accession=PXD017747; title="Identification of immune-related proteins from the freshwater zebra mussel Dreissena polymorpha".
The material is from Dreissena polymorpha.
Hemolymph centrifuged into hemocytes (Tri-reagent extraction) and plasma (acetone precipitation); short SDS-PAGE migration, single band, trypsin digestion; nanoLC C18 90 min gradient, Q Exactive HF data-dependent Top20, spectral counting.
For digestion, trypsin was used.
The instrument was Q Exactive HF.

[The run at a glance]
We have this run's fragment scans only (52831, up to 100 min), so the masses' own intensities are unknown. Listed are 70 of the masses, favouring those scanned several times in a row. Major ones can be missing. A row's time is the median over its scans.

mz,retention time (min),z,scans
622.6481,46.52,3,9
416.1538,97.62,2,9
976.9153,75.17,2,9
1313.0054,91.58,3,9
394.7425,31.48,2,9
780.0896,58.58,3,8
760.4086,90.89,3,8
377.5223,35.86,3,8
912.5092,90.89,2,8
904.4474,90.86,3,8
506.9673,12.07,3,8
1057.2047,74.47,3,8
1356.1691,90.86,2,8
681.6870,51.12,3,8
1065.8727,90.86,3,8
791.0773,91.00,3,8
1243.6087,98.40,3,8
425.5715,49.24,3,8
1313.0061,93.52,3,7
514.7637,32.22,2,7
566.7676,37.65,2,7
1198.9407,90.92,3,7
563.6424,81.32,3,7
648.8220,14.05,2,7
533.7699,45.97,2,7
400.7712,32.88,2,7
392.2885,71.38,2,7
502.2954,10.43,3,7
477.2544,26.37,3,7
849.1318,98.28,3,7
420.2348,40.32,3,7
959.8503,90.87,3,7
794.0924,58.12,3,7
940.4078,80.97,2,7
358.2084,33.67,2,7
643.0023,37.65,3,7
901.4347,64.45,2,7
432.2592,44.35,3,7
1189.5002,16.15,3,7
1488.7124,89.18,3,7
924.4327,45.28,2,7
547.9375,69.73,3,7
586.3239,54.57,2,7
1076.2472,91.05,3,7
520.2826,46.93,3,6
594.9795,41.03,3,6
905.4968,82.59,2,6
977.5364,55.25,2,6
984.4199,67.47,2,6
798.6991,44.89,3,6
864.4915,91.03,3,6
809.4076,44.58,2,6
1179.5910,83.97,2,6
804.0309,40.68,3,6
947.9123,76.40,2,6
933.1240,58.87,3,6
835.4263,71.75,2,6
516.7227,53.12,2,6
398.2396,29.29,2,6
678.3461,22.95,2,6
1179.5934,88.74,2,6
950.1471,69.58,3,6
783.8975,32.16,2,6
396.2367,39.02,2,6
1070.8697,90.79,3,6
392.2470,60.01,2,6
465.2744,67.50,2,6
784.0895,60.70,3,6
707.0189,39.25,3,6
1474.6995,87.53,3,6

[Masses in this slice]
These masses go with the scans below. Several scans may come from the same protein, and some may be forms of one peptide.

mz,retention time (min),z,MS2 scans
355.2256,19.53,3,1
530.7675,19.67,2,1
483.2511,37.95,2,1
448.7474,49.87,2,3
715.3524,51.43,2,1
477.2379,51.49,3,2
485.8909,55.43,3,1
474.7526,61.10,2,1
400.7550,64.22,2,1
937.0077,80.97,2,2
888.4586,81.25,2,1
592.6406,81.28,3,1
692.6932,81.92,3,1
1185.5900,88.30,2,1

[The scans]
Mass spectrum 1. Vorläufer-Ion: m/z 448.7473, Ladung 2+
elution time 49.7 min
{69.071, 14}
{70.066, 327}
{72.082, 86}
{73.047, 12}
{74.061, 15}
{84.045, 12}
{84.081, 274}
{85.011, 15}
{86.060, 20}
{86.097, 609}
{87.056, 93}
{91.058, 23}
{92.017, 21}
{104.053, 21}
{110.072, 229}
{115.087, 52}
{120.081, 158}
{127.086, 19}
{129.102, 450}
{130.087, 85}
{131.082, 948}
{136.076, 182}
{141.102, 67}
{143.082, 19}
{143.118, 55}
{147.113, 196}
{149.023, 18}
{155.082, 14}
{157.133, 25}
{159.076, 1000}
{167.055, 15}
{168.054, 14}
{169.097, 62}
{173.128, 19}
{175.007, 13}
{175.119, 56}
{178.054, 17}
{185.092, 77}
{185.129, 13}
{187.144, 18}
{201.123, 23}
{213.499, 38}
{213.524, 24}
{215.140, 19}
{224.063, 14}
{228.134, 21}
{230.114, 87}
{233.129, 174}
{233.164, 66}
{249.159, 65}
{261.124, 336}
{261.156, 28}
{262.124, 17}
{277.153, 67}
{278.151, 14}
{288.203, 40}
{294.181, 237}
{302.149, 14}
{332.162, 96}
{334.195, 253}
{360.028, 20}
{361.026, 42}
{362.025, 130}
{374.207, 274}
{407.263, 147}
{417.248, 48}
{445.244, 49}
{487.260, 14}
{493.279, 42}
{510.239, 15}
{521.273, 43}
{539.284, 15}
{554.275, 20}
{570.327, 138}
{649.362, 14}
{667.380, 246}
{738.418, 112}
Top hit: SAAPYLFK, 0.99
From: Dolichyl-diphosphooligosaccharide--protein glycosyltransferase 48 kDa subunit (DPMN_119533, A0A9D4GLX7)
Fragment matches: 147.113 [y1], 294.181 [y2], 407.263 [y3], 570.327 [y4], 667.380 [y5], 334.195 [y5²⁺], 738.418 [y6], 159.076 [b2], 230.114 [b3], 129.102 [y1-H2O], 130.087 [y1-NH3], 277.153 [y2-NH3], 131.082 [a2], 115.087 [internal-AA-CO], 141.102 [internal-AP-CO], 143.082 [internal-AA], 169.097 [internal-AP], 233.129 [internal-PY-CO], 261.124 [internal-PY], 332.162 [internal-APY], 374.207 [internal-PYL], 445.244 [internal-APYL], 521.273 [internal-PYLF], 70.066 [Imm-P], 84.081 [Imm-K-NH3], 86.097 [Imm-L/I], 120.081 [Imm-F], 136.076 [Imm-Y]

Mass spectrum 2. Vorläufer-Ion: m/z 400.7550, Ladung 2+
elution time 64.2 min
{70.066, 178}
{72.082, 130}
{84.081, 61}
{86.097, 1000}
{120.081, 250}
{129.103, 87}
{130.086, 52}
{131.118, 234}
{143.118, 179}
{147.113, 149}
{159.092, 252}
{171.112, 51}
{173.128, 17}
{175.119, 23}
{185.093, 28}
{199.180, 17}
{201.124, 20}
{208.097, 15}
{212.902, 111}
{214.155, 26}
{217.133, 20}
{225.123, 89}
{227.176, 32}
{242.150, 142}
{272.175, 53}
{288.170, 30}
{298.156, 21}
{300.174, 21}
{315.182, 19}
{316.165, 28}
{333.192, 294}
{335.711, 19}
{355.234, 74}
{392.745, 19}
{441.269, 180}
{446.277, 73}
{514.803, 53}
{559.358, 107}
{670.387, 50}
Top hit: AGILIWK, 0.35; alternatively AGLLLWK, 0.35
These differ only by I and L, which have the same mass.
From: G-protein coupled receptors family 1 profile domain-containing protein (DPMN_110105, A0A9D4QMM7), if the peptide is right
Fragment matches, assuming the first: 147.113 [y1], 333.192 [y2], 446.277 [y3], 559.358 [y4], 242.150 [b3], 355.234 [b4], 129.103 [y1-H2O], 130.086 [y1-NH3], 315.182 [y2-H2O], 316.165 [y2-NH3], 214.155 [a3], 143.118 [internal-GI-CO], 171.112 [internal-GI], 199.180 [internal-IL-CO], 227.176 [internal-IL], 84.081 [Imm-K-NH3], 86.097 [Imm-L/I], 159.092 [Imm-W]

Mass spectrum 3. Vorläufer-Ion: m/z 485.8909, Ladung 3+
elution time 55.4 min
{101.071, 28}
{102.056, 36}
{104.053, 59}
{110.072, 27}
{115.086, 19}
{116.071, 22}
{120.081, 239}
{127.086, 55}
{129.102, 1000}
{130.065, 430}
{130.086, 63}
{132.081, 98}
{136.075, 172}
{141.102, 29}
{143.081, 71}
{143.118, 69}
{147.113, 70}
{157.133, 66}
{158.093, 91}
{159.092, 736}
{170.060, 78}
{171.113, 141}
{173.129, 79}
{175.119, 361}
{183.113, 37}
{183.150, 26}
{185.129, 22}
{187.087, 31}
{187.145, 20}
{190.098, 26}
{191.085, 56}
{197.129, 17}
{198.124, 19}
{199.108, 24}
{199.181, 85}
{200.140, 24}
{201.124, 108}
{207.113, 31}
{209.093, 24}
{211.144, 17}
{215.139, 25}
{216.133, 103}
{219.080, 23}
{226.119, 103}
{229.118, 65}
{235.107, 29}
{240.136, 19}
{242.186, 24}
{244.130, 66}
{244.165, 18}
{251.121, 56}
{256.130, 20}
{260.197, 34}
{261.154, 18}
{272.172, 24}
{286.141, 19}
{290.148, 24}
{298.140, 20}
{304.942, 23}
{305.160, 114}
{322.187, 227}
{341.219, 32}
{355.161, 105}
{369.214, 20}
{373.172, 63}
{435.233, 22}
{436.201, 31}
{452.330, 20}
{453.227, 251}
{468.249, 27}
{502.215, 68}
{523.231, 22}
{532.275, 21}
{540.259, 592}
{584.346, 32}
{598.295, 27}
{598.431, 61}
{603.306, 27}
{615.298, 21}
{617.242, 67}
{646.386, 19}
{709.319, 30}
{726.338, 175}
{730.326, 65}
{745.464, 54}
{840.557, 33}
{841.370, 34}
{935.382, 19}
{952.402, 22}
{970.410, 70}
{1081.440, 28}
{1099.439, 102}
Top hit: LDKEEDWSMFR, 0.99
From: Deoxynucleoside kinase domain-containing protein (DPMN_063211, A0A9D4CB94)
Fragment matches: 175.119 [y1], 322.187 [y2], 453.227 [y3], 540.259 [y4], 726.338 [y5], 841.370 [y6], 970.410 [y7], 229.118 [b2], 615.298 [b5], 730.326 [b6], 158.093 [y1-NH3], 305.160 [y2-NH3], 436.201 [y3-NH3], 523.231 [y4-NH3], 709.319 [y5-NH3], 355.161 [y5-NH3²⁺], 952.402 [y7-H2O], 1081.440 [y8-H2O], 468.249 [b4-H2O], 201.124 [a2], 191.085 [internal-SM-CO], 216.133 [internal-DK-CO], 219.080 [internal-SM], 244.130 [internal-DK], 373.172 [internal-DKE], 502.215 [internal-DKEE], 102.056 [Imm-E], 104.053 [Imm-M], 120.081 [Imm-F], 159.092 [Imm-W]

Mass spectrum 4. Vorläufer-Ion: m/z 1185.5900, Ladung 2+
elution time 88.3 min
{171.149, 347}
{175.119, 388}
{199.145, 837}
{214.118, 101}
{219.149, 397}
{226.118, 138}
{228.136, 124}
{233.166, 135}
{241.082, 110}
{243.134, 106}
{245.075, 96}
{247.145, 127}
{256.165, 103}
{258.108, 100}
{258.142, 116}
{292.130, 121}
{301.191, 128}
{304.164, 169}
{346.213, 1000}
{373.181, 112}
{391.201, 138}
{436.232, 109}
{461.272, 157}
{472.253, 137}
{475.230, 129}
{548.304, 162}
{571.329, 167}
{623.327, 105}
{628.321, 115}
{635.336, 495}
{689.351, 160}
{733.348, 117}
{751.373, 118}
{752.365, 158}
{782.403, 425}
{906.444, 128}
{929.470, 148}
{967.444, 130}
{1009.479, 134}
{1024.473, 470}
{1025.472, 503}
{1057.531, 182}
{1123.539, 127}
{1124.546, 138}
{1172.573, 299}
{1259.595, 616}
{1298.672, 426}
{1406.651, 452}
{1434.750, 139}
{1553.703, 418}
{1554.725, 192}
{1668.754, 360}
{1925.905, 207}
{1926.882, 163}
Top hit: VVFVGSIDFFSDQFFSSSVQK, 0.99
From: Dolichyl-diphosphooligosaccharide--protein glycosyltransferase 48 kDa subunit (DPMN_119533, A0A9D4GLX7)
Fragment matches: 461.272 [y4], 548.304 [y5], 635.336 [y6], 782.403 [y7], 929.470 [y8], 1057.531 [y9], 1172.573 [y10], 1259.595 [y11], 1406.651 [y12], 1668.754 [y14], 1925.905 [y17], 199.145 [b2], 346.213 [b3], 258.142 [y2-NH3], 571.329 [b6-H2O], 171.149 [a2], 219.149 [internal-VF-CO], 228.136 [internal-VQ], 247.145 [internal-VF], 304.164 [internal-FVG], 391.201 [internal-FVGS]

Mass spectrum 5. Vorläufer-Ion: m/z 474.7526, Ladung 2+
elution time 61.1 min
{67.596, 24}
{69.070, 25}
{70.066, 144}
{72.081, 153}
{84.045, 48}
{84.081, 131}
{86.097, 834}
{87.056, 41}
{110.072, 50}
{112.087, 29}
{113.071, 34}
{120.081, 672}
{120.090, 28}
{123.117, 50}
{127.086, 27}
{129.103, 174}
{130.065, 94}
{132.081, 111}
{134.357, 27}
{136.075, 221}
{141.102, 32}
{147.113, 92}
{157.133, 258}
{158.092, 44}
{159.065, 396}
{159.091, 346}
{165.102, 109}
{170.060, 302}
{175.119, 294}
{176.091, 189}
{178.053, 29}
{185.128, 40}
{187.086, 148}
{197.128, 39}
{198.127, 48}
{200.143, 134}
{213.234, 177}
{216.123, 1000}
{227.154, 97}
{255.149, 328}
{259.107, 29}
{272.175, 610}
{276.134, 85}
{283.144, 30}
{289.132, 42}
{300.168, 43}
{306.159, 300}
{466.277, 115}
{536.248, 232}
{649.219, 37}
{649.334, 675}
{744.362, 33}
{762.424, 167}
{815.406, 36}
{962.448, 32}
Top hit: WIITEMR, 0.99
From: Deoxynucleoside kinase domain-containing protein (DPMN_063211, A0A9D4CB94)
Fragment matches: 175.119 [y1], 306.159 [y2], 536.248 [y4], 649.334 [y5], 762.424 [y6], 300.168 [b2], 158.092 [y1-NH3], 289.132 [y2-NH3], 272.175 [a2], 84.045 [Imm-E-H2O], 86.097 [Imm-L/I], 112.087 [Imm-R-NH3], 159.091 [Imm-W]

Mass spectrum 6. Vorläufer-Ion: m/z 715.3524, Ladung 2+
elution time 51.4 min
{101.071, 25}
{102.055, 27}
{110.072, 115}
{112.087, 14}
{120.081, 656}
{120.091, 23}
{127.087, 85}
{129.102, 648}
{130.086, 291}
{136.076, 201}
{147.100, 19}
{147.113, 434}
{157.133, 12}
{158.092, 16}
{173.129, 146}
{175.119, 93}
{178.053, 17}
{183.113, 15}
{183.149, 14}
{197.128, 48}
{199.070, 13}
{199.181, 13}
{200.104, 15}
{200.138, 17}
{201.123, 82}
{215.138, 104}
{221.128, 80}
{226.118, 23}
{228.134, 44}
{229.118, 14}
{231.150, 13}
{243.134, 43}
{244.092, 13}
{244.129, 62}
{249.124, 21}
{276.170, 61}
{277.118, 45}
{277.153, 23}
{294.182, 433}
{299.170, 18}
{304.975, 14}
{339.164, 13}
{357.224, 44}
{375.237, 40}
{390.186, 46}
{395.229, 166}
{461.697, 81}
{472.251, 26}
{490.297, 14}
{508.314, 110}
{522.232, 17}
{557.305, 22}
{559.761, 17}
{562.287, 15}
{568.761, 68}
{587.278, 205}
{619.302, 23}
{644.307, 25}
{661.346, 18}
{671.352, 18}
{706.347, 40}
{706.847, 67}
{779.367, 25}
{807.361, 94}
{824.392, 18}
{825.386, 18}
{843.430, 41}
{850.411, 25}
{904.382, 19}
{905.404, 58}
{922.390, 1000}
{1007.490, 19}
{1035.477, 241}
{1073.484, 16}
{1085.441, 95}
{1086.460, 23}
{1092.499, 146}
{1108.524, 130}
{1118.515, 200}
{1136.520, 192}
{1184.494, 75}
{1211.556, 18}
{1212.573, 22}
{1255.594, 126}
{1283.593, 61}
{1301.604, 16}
Top hit: SLRDDGYDLTFK, 0.99
From: Dolichyl-diphosphooligosaccharide--protein glycosyltransferase 48 kDa subunit (DPMN_119533, A0A9D4GLX7)
Fragment matches: 147.113 [y1], 294.182 [y2], 395.229 [y3], 508.314 [y4], 843.430 [y7], 1073.484 [y9], 201.123 [b2], 357.224 [b3], 472.251 [b4], 587.278 [b5], 644.307 [b6], 807.361 [b7], 922.390 [b8], 461.697 [b8²⁺], 1035.477 [b9], 1136.520 [b10], 568.761 [b10²⁺], 1283.593 [b11], 129.102 [y1-H2O], 130.086 [y1-NH3], 276.170 [y2-H2O], 277.153 [y2-NH3], 490.297 [y4-H2O], 183.113 [b2-H2O], 904.382 [b8-H2O], 1118.515 [b10-H2O], 559.761 [b10-H2O²⁺], 173.129 [a2], 779.367 [a7], 1108.524 [a10], 1255.594 [a11], 706.347 [precursor-H2O²⁺], 197.128 [internal-LT-H2O], 215.138 [internal-LT], 221.128 [internal-TF-CO], 229.118 [internal-DL], 249.124 [internal-TF], 112.087 [Imm-R-NH3], 120.081 [Imm-F], 136.076 [Imm-Y], 706.847 [precursor-H2O²⁺+i]

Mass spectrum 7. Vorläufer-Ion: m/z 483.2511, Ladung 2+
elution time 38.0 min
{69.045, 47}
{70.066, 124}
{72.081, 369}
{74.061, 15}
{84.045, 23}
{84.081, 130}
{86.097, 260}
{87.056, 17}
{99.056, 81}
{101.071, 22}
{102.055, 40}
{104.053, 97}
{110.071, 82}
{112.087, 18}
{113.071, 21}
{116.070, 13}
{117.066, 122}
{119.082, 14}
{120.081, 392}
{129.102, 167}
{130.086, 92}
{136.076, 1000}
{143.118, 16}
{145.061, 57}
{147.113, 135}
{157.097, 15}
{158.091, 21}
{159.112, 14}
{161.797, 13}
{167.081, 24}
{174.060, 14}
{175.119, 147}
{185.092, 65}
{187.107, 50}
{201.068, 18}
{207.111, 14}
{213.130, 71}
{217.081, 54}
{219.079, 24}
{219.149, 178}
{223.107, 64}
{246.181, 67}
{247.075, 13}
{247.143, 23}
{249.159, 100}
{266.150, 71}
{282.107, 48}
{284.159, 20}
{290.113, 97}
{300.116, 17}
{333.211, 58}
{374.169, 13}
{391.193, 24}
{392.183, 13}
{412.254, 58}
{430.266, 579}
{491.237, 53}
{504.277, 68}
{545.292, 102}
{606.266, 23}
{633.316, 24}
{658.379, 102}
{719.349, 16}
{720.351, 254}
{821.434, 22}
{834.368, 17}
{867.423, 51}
Top hit: GSYLDPSVK, 0.99
From: Deoxynucleoside kinase domain-containing protein (DPMN_063211, A0A9D4CB94)
Fragment matches: 147.113 [y1], 246.181 [y2], 333.211 [y3], 430.266 [y4], 545.292 [y5], 658.379 [y6], 821.434 [y7], 145.061 [b2], 129.102 [y1-H2O], 130.086 [y1-NH3], 412.254 [y4-H2O], 290.113 [b3-H2O], 117.066 [a2], 157.097 [internal-PS-CO], 159.112 [internal-SV-CO], 167.081 [internal-PS-H2O], 185.092 [internal-PS], 187.107 [internal-SV], 266.150 [internal-PSV-H2O], 282.107 [internal-DPS-H2O], 284.159 [internal-PSV], 300.116 [internal-DPS], 392.183 [internal-YLD], 70.066 [Imm-P], 72.081 [Imm-V], 84.081 [Imm-K-NH3], 86.097 [Imm-L/I], 136.076 [Imm-Y]

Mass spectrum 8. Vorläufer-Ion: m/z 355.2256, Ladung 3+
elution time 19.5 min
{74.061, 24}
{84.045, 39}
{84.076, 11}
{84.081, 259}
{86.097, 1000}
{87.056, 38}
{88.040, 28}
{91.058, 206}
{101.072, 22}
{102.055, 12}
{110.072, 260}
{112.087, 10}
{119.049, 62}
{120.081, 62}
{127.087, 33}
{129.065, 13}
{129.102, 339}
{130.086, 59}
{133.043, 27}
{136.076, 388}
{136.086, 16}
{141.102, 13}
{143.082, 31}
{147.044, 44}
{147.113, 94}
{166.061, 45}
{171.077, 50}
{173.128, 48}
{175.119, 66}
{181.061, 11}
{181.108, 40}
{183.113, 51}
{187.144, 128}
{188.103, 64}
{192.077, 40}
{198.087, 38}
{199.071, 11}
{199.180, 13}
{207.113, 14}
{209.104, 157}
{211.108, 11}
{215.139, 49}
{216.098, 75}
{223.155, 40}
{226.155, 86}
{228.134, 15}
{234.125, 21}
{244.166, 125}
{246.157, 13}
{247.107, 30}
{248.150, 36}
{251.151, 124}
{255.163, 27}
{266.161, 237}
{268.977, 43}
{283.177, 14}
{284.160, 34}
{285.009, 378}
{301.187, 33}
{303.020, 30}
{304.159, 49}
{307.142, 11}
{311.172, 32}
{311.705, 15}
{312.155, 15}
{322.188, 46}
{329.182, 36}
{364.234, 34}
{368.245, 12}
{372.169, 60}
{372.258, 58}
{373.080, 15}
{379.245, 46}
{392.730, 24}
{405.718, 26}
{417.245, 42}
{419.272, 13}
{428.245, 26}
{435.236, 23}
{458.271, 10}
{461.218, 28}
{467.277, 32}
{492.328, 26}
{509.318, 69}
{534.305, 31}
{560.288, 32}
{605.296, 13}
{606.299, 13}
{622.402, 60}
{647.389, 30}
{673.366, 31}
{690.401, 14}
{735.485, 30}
Top hit: LNTLIHKPK, 0.99
From: Deoxynucleoside kinase domain-containing protein (DPMN_063211, A0A9D4CB94)
Fragment matches: 147.113 [y1], 74.061 [y1²⁺], 244.166 [y2], 372.258 [y3], 509.318 [y4], 255.163 [y4²⁺], 622.402 [y5], 311.705 [y5²⁺], 735.485 [y6], 368.245 [y6²⁺], 228.134 [b2], 329.182 [b3], 129.102 [y1-H2O], 130.086 [y1-NH3], 226.155 [y2-H2O], 467.277 [y8-NH3²⁺], 211.108 [b2-NH3], 311.172 [b3-H2O], 312.155 [b3-NH3], 301.187 [a3], 364.234 [internal-LIH], 379.245 [internal-IHK], 492.328 [internal-LIHK], 84.081 [Imm-K-NH3], 86.097 [Imm-L/I], 87.056 [Imm-N], 110.072 [Imm-H]

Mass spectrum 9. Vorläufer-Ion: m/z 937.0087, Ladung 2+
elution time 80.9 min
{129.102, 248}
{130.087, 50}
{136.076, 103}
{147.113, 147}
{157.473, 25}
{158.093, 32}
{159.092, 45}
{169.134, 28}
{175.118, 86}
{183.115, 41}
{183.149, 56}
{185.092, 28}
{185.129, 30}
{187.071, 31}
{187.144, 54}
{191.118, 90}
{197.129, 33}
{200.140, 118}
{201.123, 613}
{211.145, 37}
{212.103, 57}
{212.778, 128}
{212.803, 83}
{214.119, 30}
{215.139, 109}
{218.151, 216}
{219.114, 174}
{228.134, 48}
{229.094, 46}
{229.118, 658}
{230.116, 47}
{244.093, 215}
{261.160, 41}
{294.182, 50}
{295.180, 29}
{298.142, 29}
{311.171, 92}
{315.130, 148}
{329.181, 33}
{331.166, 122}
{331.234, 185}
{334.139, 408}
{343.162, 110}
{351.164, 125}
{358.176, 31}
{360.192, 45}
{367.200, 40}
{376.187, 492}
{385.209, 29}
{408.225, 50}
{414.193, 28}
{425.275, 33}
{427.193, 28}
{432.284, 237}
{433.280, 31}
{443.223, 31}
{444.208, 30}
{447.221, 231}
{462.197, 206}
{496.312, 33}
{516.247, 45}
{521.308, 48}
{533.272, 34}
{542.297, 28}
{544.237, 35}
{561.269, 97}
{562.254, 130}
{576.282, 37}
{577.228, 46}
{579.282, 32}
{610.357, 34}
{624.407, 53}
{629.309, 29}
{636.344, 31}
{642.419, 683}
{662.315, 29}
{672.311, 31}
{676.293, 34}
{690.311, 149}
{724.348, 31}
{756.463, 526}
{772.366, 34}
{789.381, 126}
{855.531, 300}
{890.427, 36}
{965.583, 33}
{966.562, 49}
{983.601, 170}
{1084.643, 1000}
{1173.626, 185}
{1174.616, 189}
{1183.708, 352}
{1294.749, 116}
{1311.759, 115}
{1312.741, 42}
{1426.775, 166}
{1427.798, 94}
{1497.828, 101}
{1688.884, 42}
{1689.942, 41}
Top hit: DIFADQVTQVNPLTLAK, 0.99
From: Deoxynucleoside kinase domain-containing protein (DPMN_063211, A0A9D4CB94)
Fragment matches: 147.113 [y1], 218.151 [y2], 331.234 [y3], 432.284 [y4], 642.419 [y6], 756.463 [y7], 855.531 [y8], 983.601 [y9], 1084.643 [y10], 1183.708 [y11], 1311.759 [y12], 1426.775 [y13], 1497.828 [y14], 229.118 [b2], 376.187 [b3], 447.221 [b4], 562.254 [b5], 690.311 [b6], 789.381 [b7], 890.427 [b8], 129.102 [y1-H2O], 130.087 [y1-NH3], 200.140 [y2-H2O], 624.407 [y6-H2O], 965.583 [y9-H2O], 966.562 [y9-NH3], 1294.749 [y12-NH3], 358.176 [b3-H2O], 544.237 [b5-H2O], 201.123 [a2], 662.315 [a6], 183.149 [internal-PL-CO], 185.129 [internal-LA], 187.071 [internal-AD], 187.144 [internal-LT-CO], 191.118 [internal-FA-CO], 197.129 [internal-LT-H2O], 211.145 [internal-PL], 212.103 [internal-NP], 214.119 [internal-VN], 215.139 [internal-LT], 219.114 [internal-FA], 228.134 [internal-QV], 230.116 [internal-TQ], 244.093 [internal-DQ], 261.160 [internal-IF], 311.171 [internal-VNP], 315.130 [internal-ADQ], 329.181 [internal-QVT], 334.139 [internal-FAD], 343.162 [internal-DQV], 425.275 [internal-PLTL], 443.223 [internal-TQVN], 444.208 [internal-DQVT], 462.197 [internal-FADQ], 496.312 [internal-PLTLA]

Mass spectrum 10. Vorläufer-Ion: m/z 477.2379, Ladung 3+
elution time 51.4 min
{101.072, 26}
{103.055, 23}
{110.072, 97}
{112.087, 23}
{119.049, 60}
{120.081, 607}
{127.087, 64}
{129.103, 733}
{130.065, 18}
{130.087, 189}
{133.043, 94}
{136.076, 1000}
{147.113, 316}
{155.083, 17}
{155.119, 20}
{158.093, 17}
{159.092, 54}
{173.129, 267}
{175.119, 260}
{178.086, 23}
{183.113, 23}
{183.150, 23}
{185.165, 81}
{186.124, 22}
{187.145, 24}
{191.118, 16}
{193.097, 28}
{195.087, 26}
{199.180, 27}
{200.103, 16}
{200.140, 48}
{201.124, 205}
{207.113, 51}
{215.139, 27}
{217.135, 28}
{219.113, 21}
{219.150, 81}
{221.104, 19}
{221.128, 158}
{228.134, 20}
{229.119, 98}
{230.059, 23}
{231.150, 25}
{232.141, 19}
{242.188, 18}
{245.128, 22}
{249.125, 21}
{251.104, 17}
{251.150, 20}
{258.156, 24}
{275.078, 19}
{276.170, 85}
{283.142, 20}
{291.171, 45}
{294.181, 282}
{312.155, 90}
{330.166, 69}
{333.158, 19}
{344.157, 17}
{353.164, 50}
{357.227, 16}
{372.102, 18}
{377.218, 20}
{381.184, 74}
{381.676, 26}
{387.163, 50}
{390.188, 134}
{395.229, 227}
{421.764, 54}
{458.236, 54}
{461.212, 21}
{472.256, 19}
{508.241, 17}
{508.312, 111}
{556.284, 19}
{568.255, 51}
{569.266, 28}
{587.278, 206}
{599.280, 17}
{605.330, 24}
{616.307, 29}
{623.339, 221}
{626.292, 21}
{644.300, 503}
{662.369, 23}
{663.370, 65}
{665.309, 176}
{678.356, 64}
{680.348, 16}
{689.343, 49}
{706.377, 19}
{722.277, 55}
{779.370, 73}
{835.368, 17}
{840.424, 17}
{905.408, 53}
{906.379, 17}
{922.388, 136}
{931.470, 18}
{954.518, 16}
Same neutral mass as scan 6, at another charge and at about the same time. Recurring here: scan 6's b4, b5, b6, b8, y1, y2, y3 and y4.
Top hit: SLRDDGYDLTFK, 0.99
From: Dolichyl-diphosphooligosaccharide--protein glycosyltransferase 48 kDa subunit (DPMN_119533, A0A9D4GLX7)
Fragment matches: 147.113 [y1], 294.181 [y2], 395.229 [y3], 508.312 [y4], 623.339 [y5], 201.124 [b2], 357.227 [b3], 472.256 [b4], 587.278 [b5], 644.300 [b6], 922.388 [b8], 129.103 [y1-H2O], 130.087 [y1-NH3], 276.170 [y2-H2O], 377.218 [y3-H2O], 605.330 [y5-H2O], 183.113 [b2-H2O], 569.266 [b5-H2O], 626.292 [b6-H2O], 173.129 [a2], 616.307 [a6], 187.145 [internal-LT-CO], 215.139 [internal-LT], 221.128 [internal-TF-CO], 229.119 [internal-DL], 249.125 [internal-TF], 312.155 [internal-DLT-H2O], 330.166 [internal-DLT], 387.163 [internal-RDD], 112.087 [Imm-R-NH3], 120.081 [Imm-F], 136.076 [Imm-Y]

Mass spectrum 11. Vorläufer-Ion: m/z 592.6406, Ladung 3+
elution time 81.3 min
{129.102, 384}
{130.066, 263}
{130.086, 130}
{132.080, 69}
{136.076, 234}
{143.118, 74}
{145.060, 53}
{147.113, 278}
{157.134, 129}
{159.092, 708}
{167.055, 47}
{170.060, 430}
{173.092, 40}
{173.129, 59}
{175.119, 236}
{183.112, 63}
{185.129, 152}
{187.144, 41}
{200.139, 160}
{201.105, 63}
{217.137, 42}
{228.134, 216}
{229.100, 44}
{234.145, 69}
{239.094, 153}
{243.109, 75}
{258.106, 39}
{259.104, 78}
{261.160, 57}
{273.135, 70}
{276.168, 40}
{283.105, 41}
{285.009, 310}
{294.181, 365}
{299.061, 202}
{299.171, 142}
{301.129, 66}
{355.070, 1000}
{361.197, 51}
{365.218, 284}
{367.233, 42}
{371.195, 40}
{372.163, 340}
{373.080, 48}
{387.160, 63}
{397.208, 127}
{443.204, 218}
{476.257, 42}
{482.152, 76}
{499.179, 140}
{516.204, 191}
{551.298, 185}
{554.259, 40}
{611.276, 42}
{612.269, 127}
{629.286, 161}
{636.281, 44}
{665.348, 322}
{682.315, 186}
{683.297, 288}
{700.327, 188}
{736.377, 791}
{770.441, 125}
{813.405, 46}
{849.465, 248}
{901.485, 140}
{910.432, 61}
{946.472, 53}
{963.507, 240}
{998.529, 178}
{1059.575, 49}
Top hit: SGNQELALNLANWAFK, 0.99
From: Dolichyl-diphosphooligosaccharide--protein glycosyltransferase 48 kDa subunit (DPMN_119533, A0A9D4GLX7)
Fragment matches: 147.113 [y1], 294.181 [y2], 365.218 [y3], 183.112 [y3²⁺], 551.298 [y4], 665.348 [y5], 736.377 [y6], 849.465 [y7], 963.507 [y8], 145.060 [b2], 259.104 [b3], 387.160 [b4], 516.204 [b5], 629.286 [b6], 700.327 [b7], 813.405 [b8], 129.102 [y1-H2O], 130.086 [y1-NH3], 276.168 [y2-H2O], 946.472 [y8-NH3], 1059.575 [y9-NH3], 499.179 [b5-NH3], 611.276 [b6-H2O], 612.269 [b6-NH3], 682.315 [b7-H2O], 683.297 [b7-NH3], 910.432 [b9-NH3], 157.134 [internal-LA-CO], 185.129 [internal-LA], 200.139 [internal-LN-CO], 228.134 [internal-LN], 243.109 [internal-NQ], 258.106 [internal-QE], 273.135 [internal-NW-CO], 299.171 [internal-ALN], 301.129 [internal-NW], 371.195 [internal-QEL], 443.204 [internal-ANWA], 159.092 [Imm-W]

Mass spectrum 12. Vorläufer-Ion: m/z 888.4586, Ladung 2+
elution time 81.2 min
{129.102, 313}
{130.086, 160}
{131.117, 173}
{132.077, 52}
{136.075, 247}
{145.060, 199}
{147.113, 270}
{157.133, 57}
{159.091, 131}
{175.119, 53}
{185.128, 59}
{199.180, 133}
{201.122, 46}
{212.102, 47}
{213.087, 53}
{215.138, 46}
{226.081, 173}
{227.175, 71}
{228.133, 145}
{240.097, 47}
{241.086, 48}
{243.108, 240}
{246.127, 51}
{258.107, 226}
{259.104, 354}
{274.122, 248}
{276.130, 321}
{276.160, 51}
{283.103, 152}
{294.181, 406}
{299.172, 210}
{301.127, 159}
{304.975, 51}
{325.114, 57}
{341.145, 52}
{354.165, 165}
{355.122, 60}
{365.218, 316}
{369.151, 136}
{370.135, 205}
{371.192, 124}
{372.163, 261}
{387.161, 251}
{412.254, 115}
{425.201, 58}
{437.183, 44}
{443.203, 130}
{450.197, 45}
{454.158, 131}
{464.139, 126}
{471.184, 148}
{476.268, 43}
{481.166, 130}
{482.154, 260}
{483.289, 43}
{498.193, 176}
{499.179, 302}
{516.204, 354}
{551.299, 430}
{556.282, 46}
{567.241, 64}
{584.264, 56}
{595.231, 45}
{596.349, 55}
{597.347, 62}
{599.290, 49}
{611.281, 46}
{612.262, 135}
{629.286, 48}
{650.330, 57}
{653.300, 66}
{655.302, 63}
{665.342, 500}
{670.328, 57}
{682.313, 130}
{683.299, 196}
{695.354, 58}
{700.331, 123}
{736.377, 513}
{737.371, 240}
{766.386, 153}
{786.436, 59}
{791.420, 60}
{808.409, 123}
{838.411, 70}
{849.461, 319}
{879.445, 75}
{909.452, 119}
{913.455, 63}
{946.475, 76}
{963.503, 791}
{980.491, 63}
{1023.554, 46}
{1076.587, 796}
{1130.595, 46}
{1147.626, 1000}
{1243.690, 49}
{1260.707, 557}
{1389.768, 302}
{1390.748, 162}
Same neutral mass as scan 11, at another charge and at about the same time. The peaks in common include scan 11's y1, y2, y3, y4, y5, y6, y7 and y8.
Top hit: SGNQELALNLANWAFK, 0.99
From: Dolichyl-diphosphooligosaccharide--protein glycosyltransferase 48 kDa subunit (DPMN_119533, A0A9D4GLX7)
Fragment matches: 147.113 [y1], 294.181 [y2], 365.218 [y3], 551.299 [y4], 665.342 [y5], 736.377 [y6], 849.461 [y7], 963.503 [y8], 1076.587 [y9], 1147.626 [y10], 1260.707 [y11], 145.060 [b2], 259.104 [b3], 387.161 [b4], 516.204 [b5], 629.286 [b6], 700.331 [b7], 129.102 [y1-H2O], 130.086 [y1-NH3], 946.475 [y8-NH3], 1130.595 [y10-NH3], 1243.690 [y11-NH3], 369.151 [b4-H2O], 370.135 [b4-NH3], 498.193 [b5-H2O], 499.179 [b5-NH3], 611.281 [b6-H2O], 612.262 [b6-NH3], 682.313 [b7-H2O], 683.299 [b7-NH3], 879.445 [precursor-H2O²⁺], 157.133 [internal-LA-CO], 185.128 [internal-LA], 228.133 [internal-LN], 240.097 [internal-QE-H2O], 243.108 [internal-NQ], 258.107 [internal-QE], 299.172 [internal-ALN], 301.127 [internal-NW], 371.192 [internal-QEL], 372.163 [internal-ANW], 412.254 [internal-LALN], 443.203 [internal-ANWA], 159.091 [Imm-W]
Likely also present: LC[Carbamidomethyl]YVALDFEQEM[Oxidation]QIASTSSSLEK [z=3] - 274.122 [b2], 437.183 [b3], 476.268 [y4], 838.411 [y8], 909.452 [y9]

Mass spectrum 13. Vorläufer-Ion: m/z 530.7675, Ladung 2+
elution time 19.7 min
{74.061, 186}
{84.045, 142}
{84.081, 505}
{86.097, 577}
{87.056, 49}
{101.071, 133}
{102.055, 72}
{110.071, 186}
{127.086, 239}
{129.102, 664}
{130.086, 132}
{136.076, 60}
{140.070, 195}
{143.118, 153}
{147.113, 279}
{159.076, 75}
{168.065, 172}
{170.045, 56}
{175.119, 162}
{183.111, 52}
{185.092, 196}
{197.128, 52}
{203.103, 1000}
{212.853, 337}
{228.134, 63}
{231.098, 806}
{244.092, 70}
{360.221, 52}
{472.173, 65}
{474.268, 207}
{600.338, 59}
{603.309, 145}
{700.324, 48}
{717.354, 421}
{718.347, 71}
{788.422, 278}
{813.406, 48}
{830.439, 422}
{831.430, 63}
Top hit: TELNENNVK, 0.99
From: Uncharacterized protein (DPMN_188583, A0A9D4DSP6)
Fragment matches: 147.113 [y1], 360.221 [y3], 474.268 [y4], 603.309 [y5], 717.354 [y6], 830.439 [y7], 231.098 [b2], 129.102 [y1-H2O], 130.086 [y1-NH3], 700.324 [y6-NH3], 813.406 [y7-NH3], 74.061 [a1], 203.103 [a2], 228.134 [internal-LN], 244.092 [internal-NE], 84.045 [Imm-E-H2O], 84.081 [Imm-K-NH3], 86.097 [Imm-L/I], 87.056 [Imm-N], 102.055 [Imm-E]

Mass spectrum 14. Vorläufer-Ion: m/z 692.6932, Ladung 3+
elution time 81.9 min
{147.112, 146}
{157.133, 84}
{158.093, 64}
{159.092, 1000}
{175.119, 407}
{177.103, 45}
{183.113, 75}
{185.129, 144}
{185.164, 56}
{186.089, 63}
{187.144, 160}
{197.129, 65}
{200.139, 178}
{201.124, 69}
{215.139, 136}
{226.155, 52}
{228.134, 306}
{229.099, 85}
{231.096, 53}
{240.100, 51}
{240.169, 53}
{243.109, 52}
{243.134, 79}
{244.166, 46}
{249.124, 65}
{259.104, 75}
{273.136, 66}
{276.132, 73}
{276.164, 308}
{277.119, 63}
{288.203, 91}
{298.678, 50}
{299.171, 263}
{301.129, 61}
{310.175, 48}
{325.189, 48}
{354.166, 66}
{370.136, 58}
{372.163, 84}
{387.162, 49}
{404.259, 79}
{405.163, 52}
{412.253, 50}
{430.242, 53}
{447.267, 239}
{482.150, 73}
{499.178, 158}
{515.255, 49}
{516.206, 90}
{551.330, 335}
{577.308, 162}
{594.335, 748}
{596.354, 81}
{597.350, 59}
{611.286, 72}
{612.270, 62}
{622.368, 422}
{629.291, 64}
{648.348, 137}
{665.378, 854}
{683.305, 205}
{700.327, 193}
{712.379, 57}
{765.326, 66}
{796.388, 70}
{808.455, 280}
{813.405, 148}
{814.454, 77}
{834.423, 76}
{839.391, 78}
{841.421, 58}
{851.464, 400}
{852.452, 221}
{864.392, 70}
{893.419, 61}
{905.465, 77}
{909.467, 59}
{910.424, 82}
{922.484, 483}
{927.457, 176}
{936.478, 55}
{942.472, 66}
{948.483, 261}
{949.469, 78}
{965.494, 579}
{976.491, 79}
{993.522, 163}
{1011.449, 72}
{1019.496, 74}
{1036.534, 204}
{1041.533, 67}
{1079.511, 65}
Against scan 12, the neutral mass is about 300.16 Da heavier. Recurring here: that scan's b3, b4, b5, b6 and b7. Shifted by that mass: that scan's y1 to 447.267 (y3 here), y2 to 594.335 (y4 here), y3 to 665.378 (y5 here), y4 to 851.464 (y6 here), y5 to 965.494 (y7 here).
Top hit: SGNQELALNLANWAFK[Carbamyl]TR, 0.90
From: Dolichyl-diphosphooligosaccharide--protein glycosyltransferase 48 kDa subunit (DPMN_119533, A0A9D4GLX7)
Fragment matches: 175.119 [y1], 276.164 [y2], 447.267 [y3], 594.335 [y4], 665.378 [y5], 851.464 [y6], 965.494 [y7], 1036.534 [y8], 259.104 [b3], 387.162 [b4], 516.206 [b5], 629.291 [b6], 700.327 [b7], 813.405 [b8], 927.457 [b9], 158.093 [y1-NH3], 430.242 [y3-NH3], 577.308 [y4-NH3], 648.348 [y5-NH3], 834.423 [y6-NH3], 948.483 [y7-NH3], 1019.496 [y8-NH3], 370.136 [b4-NH3], 499.178 [b5-NH3], 611.286 [b6-H2O], 612.270 [b6-NH3], 683.305 [b7-NH3], 796.388 [b8-NH3], 910.424 [b9-NH3], 942.472 [b17-H2O²⁺], 157.133 [internal-LA-CO], 185.129 [internal-LA], 186.089 [internal-AN], 200.139 [internal-LN-CO], 215.139 [internal-EL-CO], 228.134 [internal-LN], 243.109 [internal-NQ], 243.134 [internal-EL], 273.136 [internal-NW-CO], 299.171 [internal-ALN], 301.129 [internal-NW], 412.253 [internal-LALN], 159.092 [Imm-W]

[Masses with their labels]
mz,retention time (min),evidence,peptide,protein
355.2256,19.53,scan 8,LNTLIHKPK,Deoxynucleoside kinase domain-containing protein (A0A9D4CB94)
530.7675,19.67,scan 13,TELNENNVK,Uncharacterized protein (A0A9D4DSP6)
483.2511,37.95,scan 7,GSYLDPSVK,Deoxynucleoside kinase domain-containing protein (A0A9D4CB94)
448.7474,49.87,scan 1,SAAPYLFK,Dolichyl-diphosphooligosaccharide--protein glycosyltransferase 48 kDa subunit (A0A9D4GLX7)
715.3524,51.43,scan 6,SLRDDGYDLTFK,Dolichyl-diphosphooligosaccharide--protein glycosyltransferase 48 kDa subunit (A0A9D4GLX7)
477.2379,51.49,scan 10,SLRDDGYDLTFK,Dolichyl-diphosphooligosaccharide--protein glycosyltransferase 48 kDa subunit (A0A9D4GLX7)
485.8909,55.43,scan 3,LDKEEDWSMFR,Deoxynucleoside kinase domain-containing protein (A0A9D4CB94)
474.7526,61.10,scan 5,WIITEMR,Deoxynucleoside kinase domain-containing protein (A0A9D4CB94)
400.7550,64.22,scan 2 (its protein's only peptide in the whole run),AGILIWK (only a guess),"G-protein coupled receptors family 1 profile domain-containing protein (A0A9D4QMM7), if the peptide is right (rests on one peptide)"
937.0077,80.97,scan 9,DIFADQVTQVNPLTLAK,Deoxynucleoside kinase domain-containing protein (A0A9D4CB94)
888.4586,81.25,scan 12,SGNQELALNLANWAFK,Dolichyl-diphosphooligosaccharide--protein glycosyltransferase 48 kDa subunit (A0A9D4GLX7)
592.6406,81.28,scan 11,SGNQELALNLANWAFK,Dolichyl-diphosphooligosaccharide--protein glycosyltransferase 48 kDa subunit (A0A9D4GLX7)
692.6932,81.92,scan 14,SGNQELALNLANWAFK[Carbamyl]TR,Dolichyl-diphosphooligosaccharide--protein glycosyltransferase 48 kDa subunit (A0A9D4GLX7)
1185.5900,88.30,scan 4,VVFVGSIDFFSDQFFSSSVQK,Dolichyl-diphosphooligosaccharide--protein glycosyltransferase 48 kDa subunit (A0A9D4GLX7)

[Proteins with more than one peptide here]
- Scans 1, 4, 6, 10, 11, 12 and 14: 5 peptides of Dolichyl-diphosphooligosaccharide--protein glycosyltransferase 48 kDa subunit (DPMN_119533, A0A9D4GLX7). These scans cover residues 46-57, 171-178, 235-255 and 265-282 of its 437 residues.
- Scans 3, 5, 7, 8 and 9: 5 peptides of Deoxynucleoside kinase domain-containing protein (DPMN_063211, A0A9D4CB94). These scans cover residues 119-127, 231-237, 314-324 and 372-397 of its 397 residues.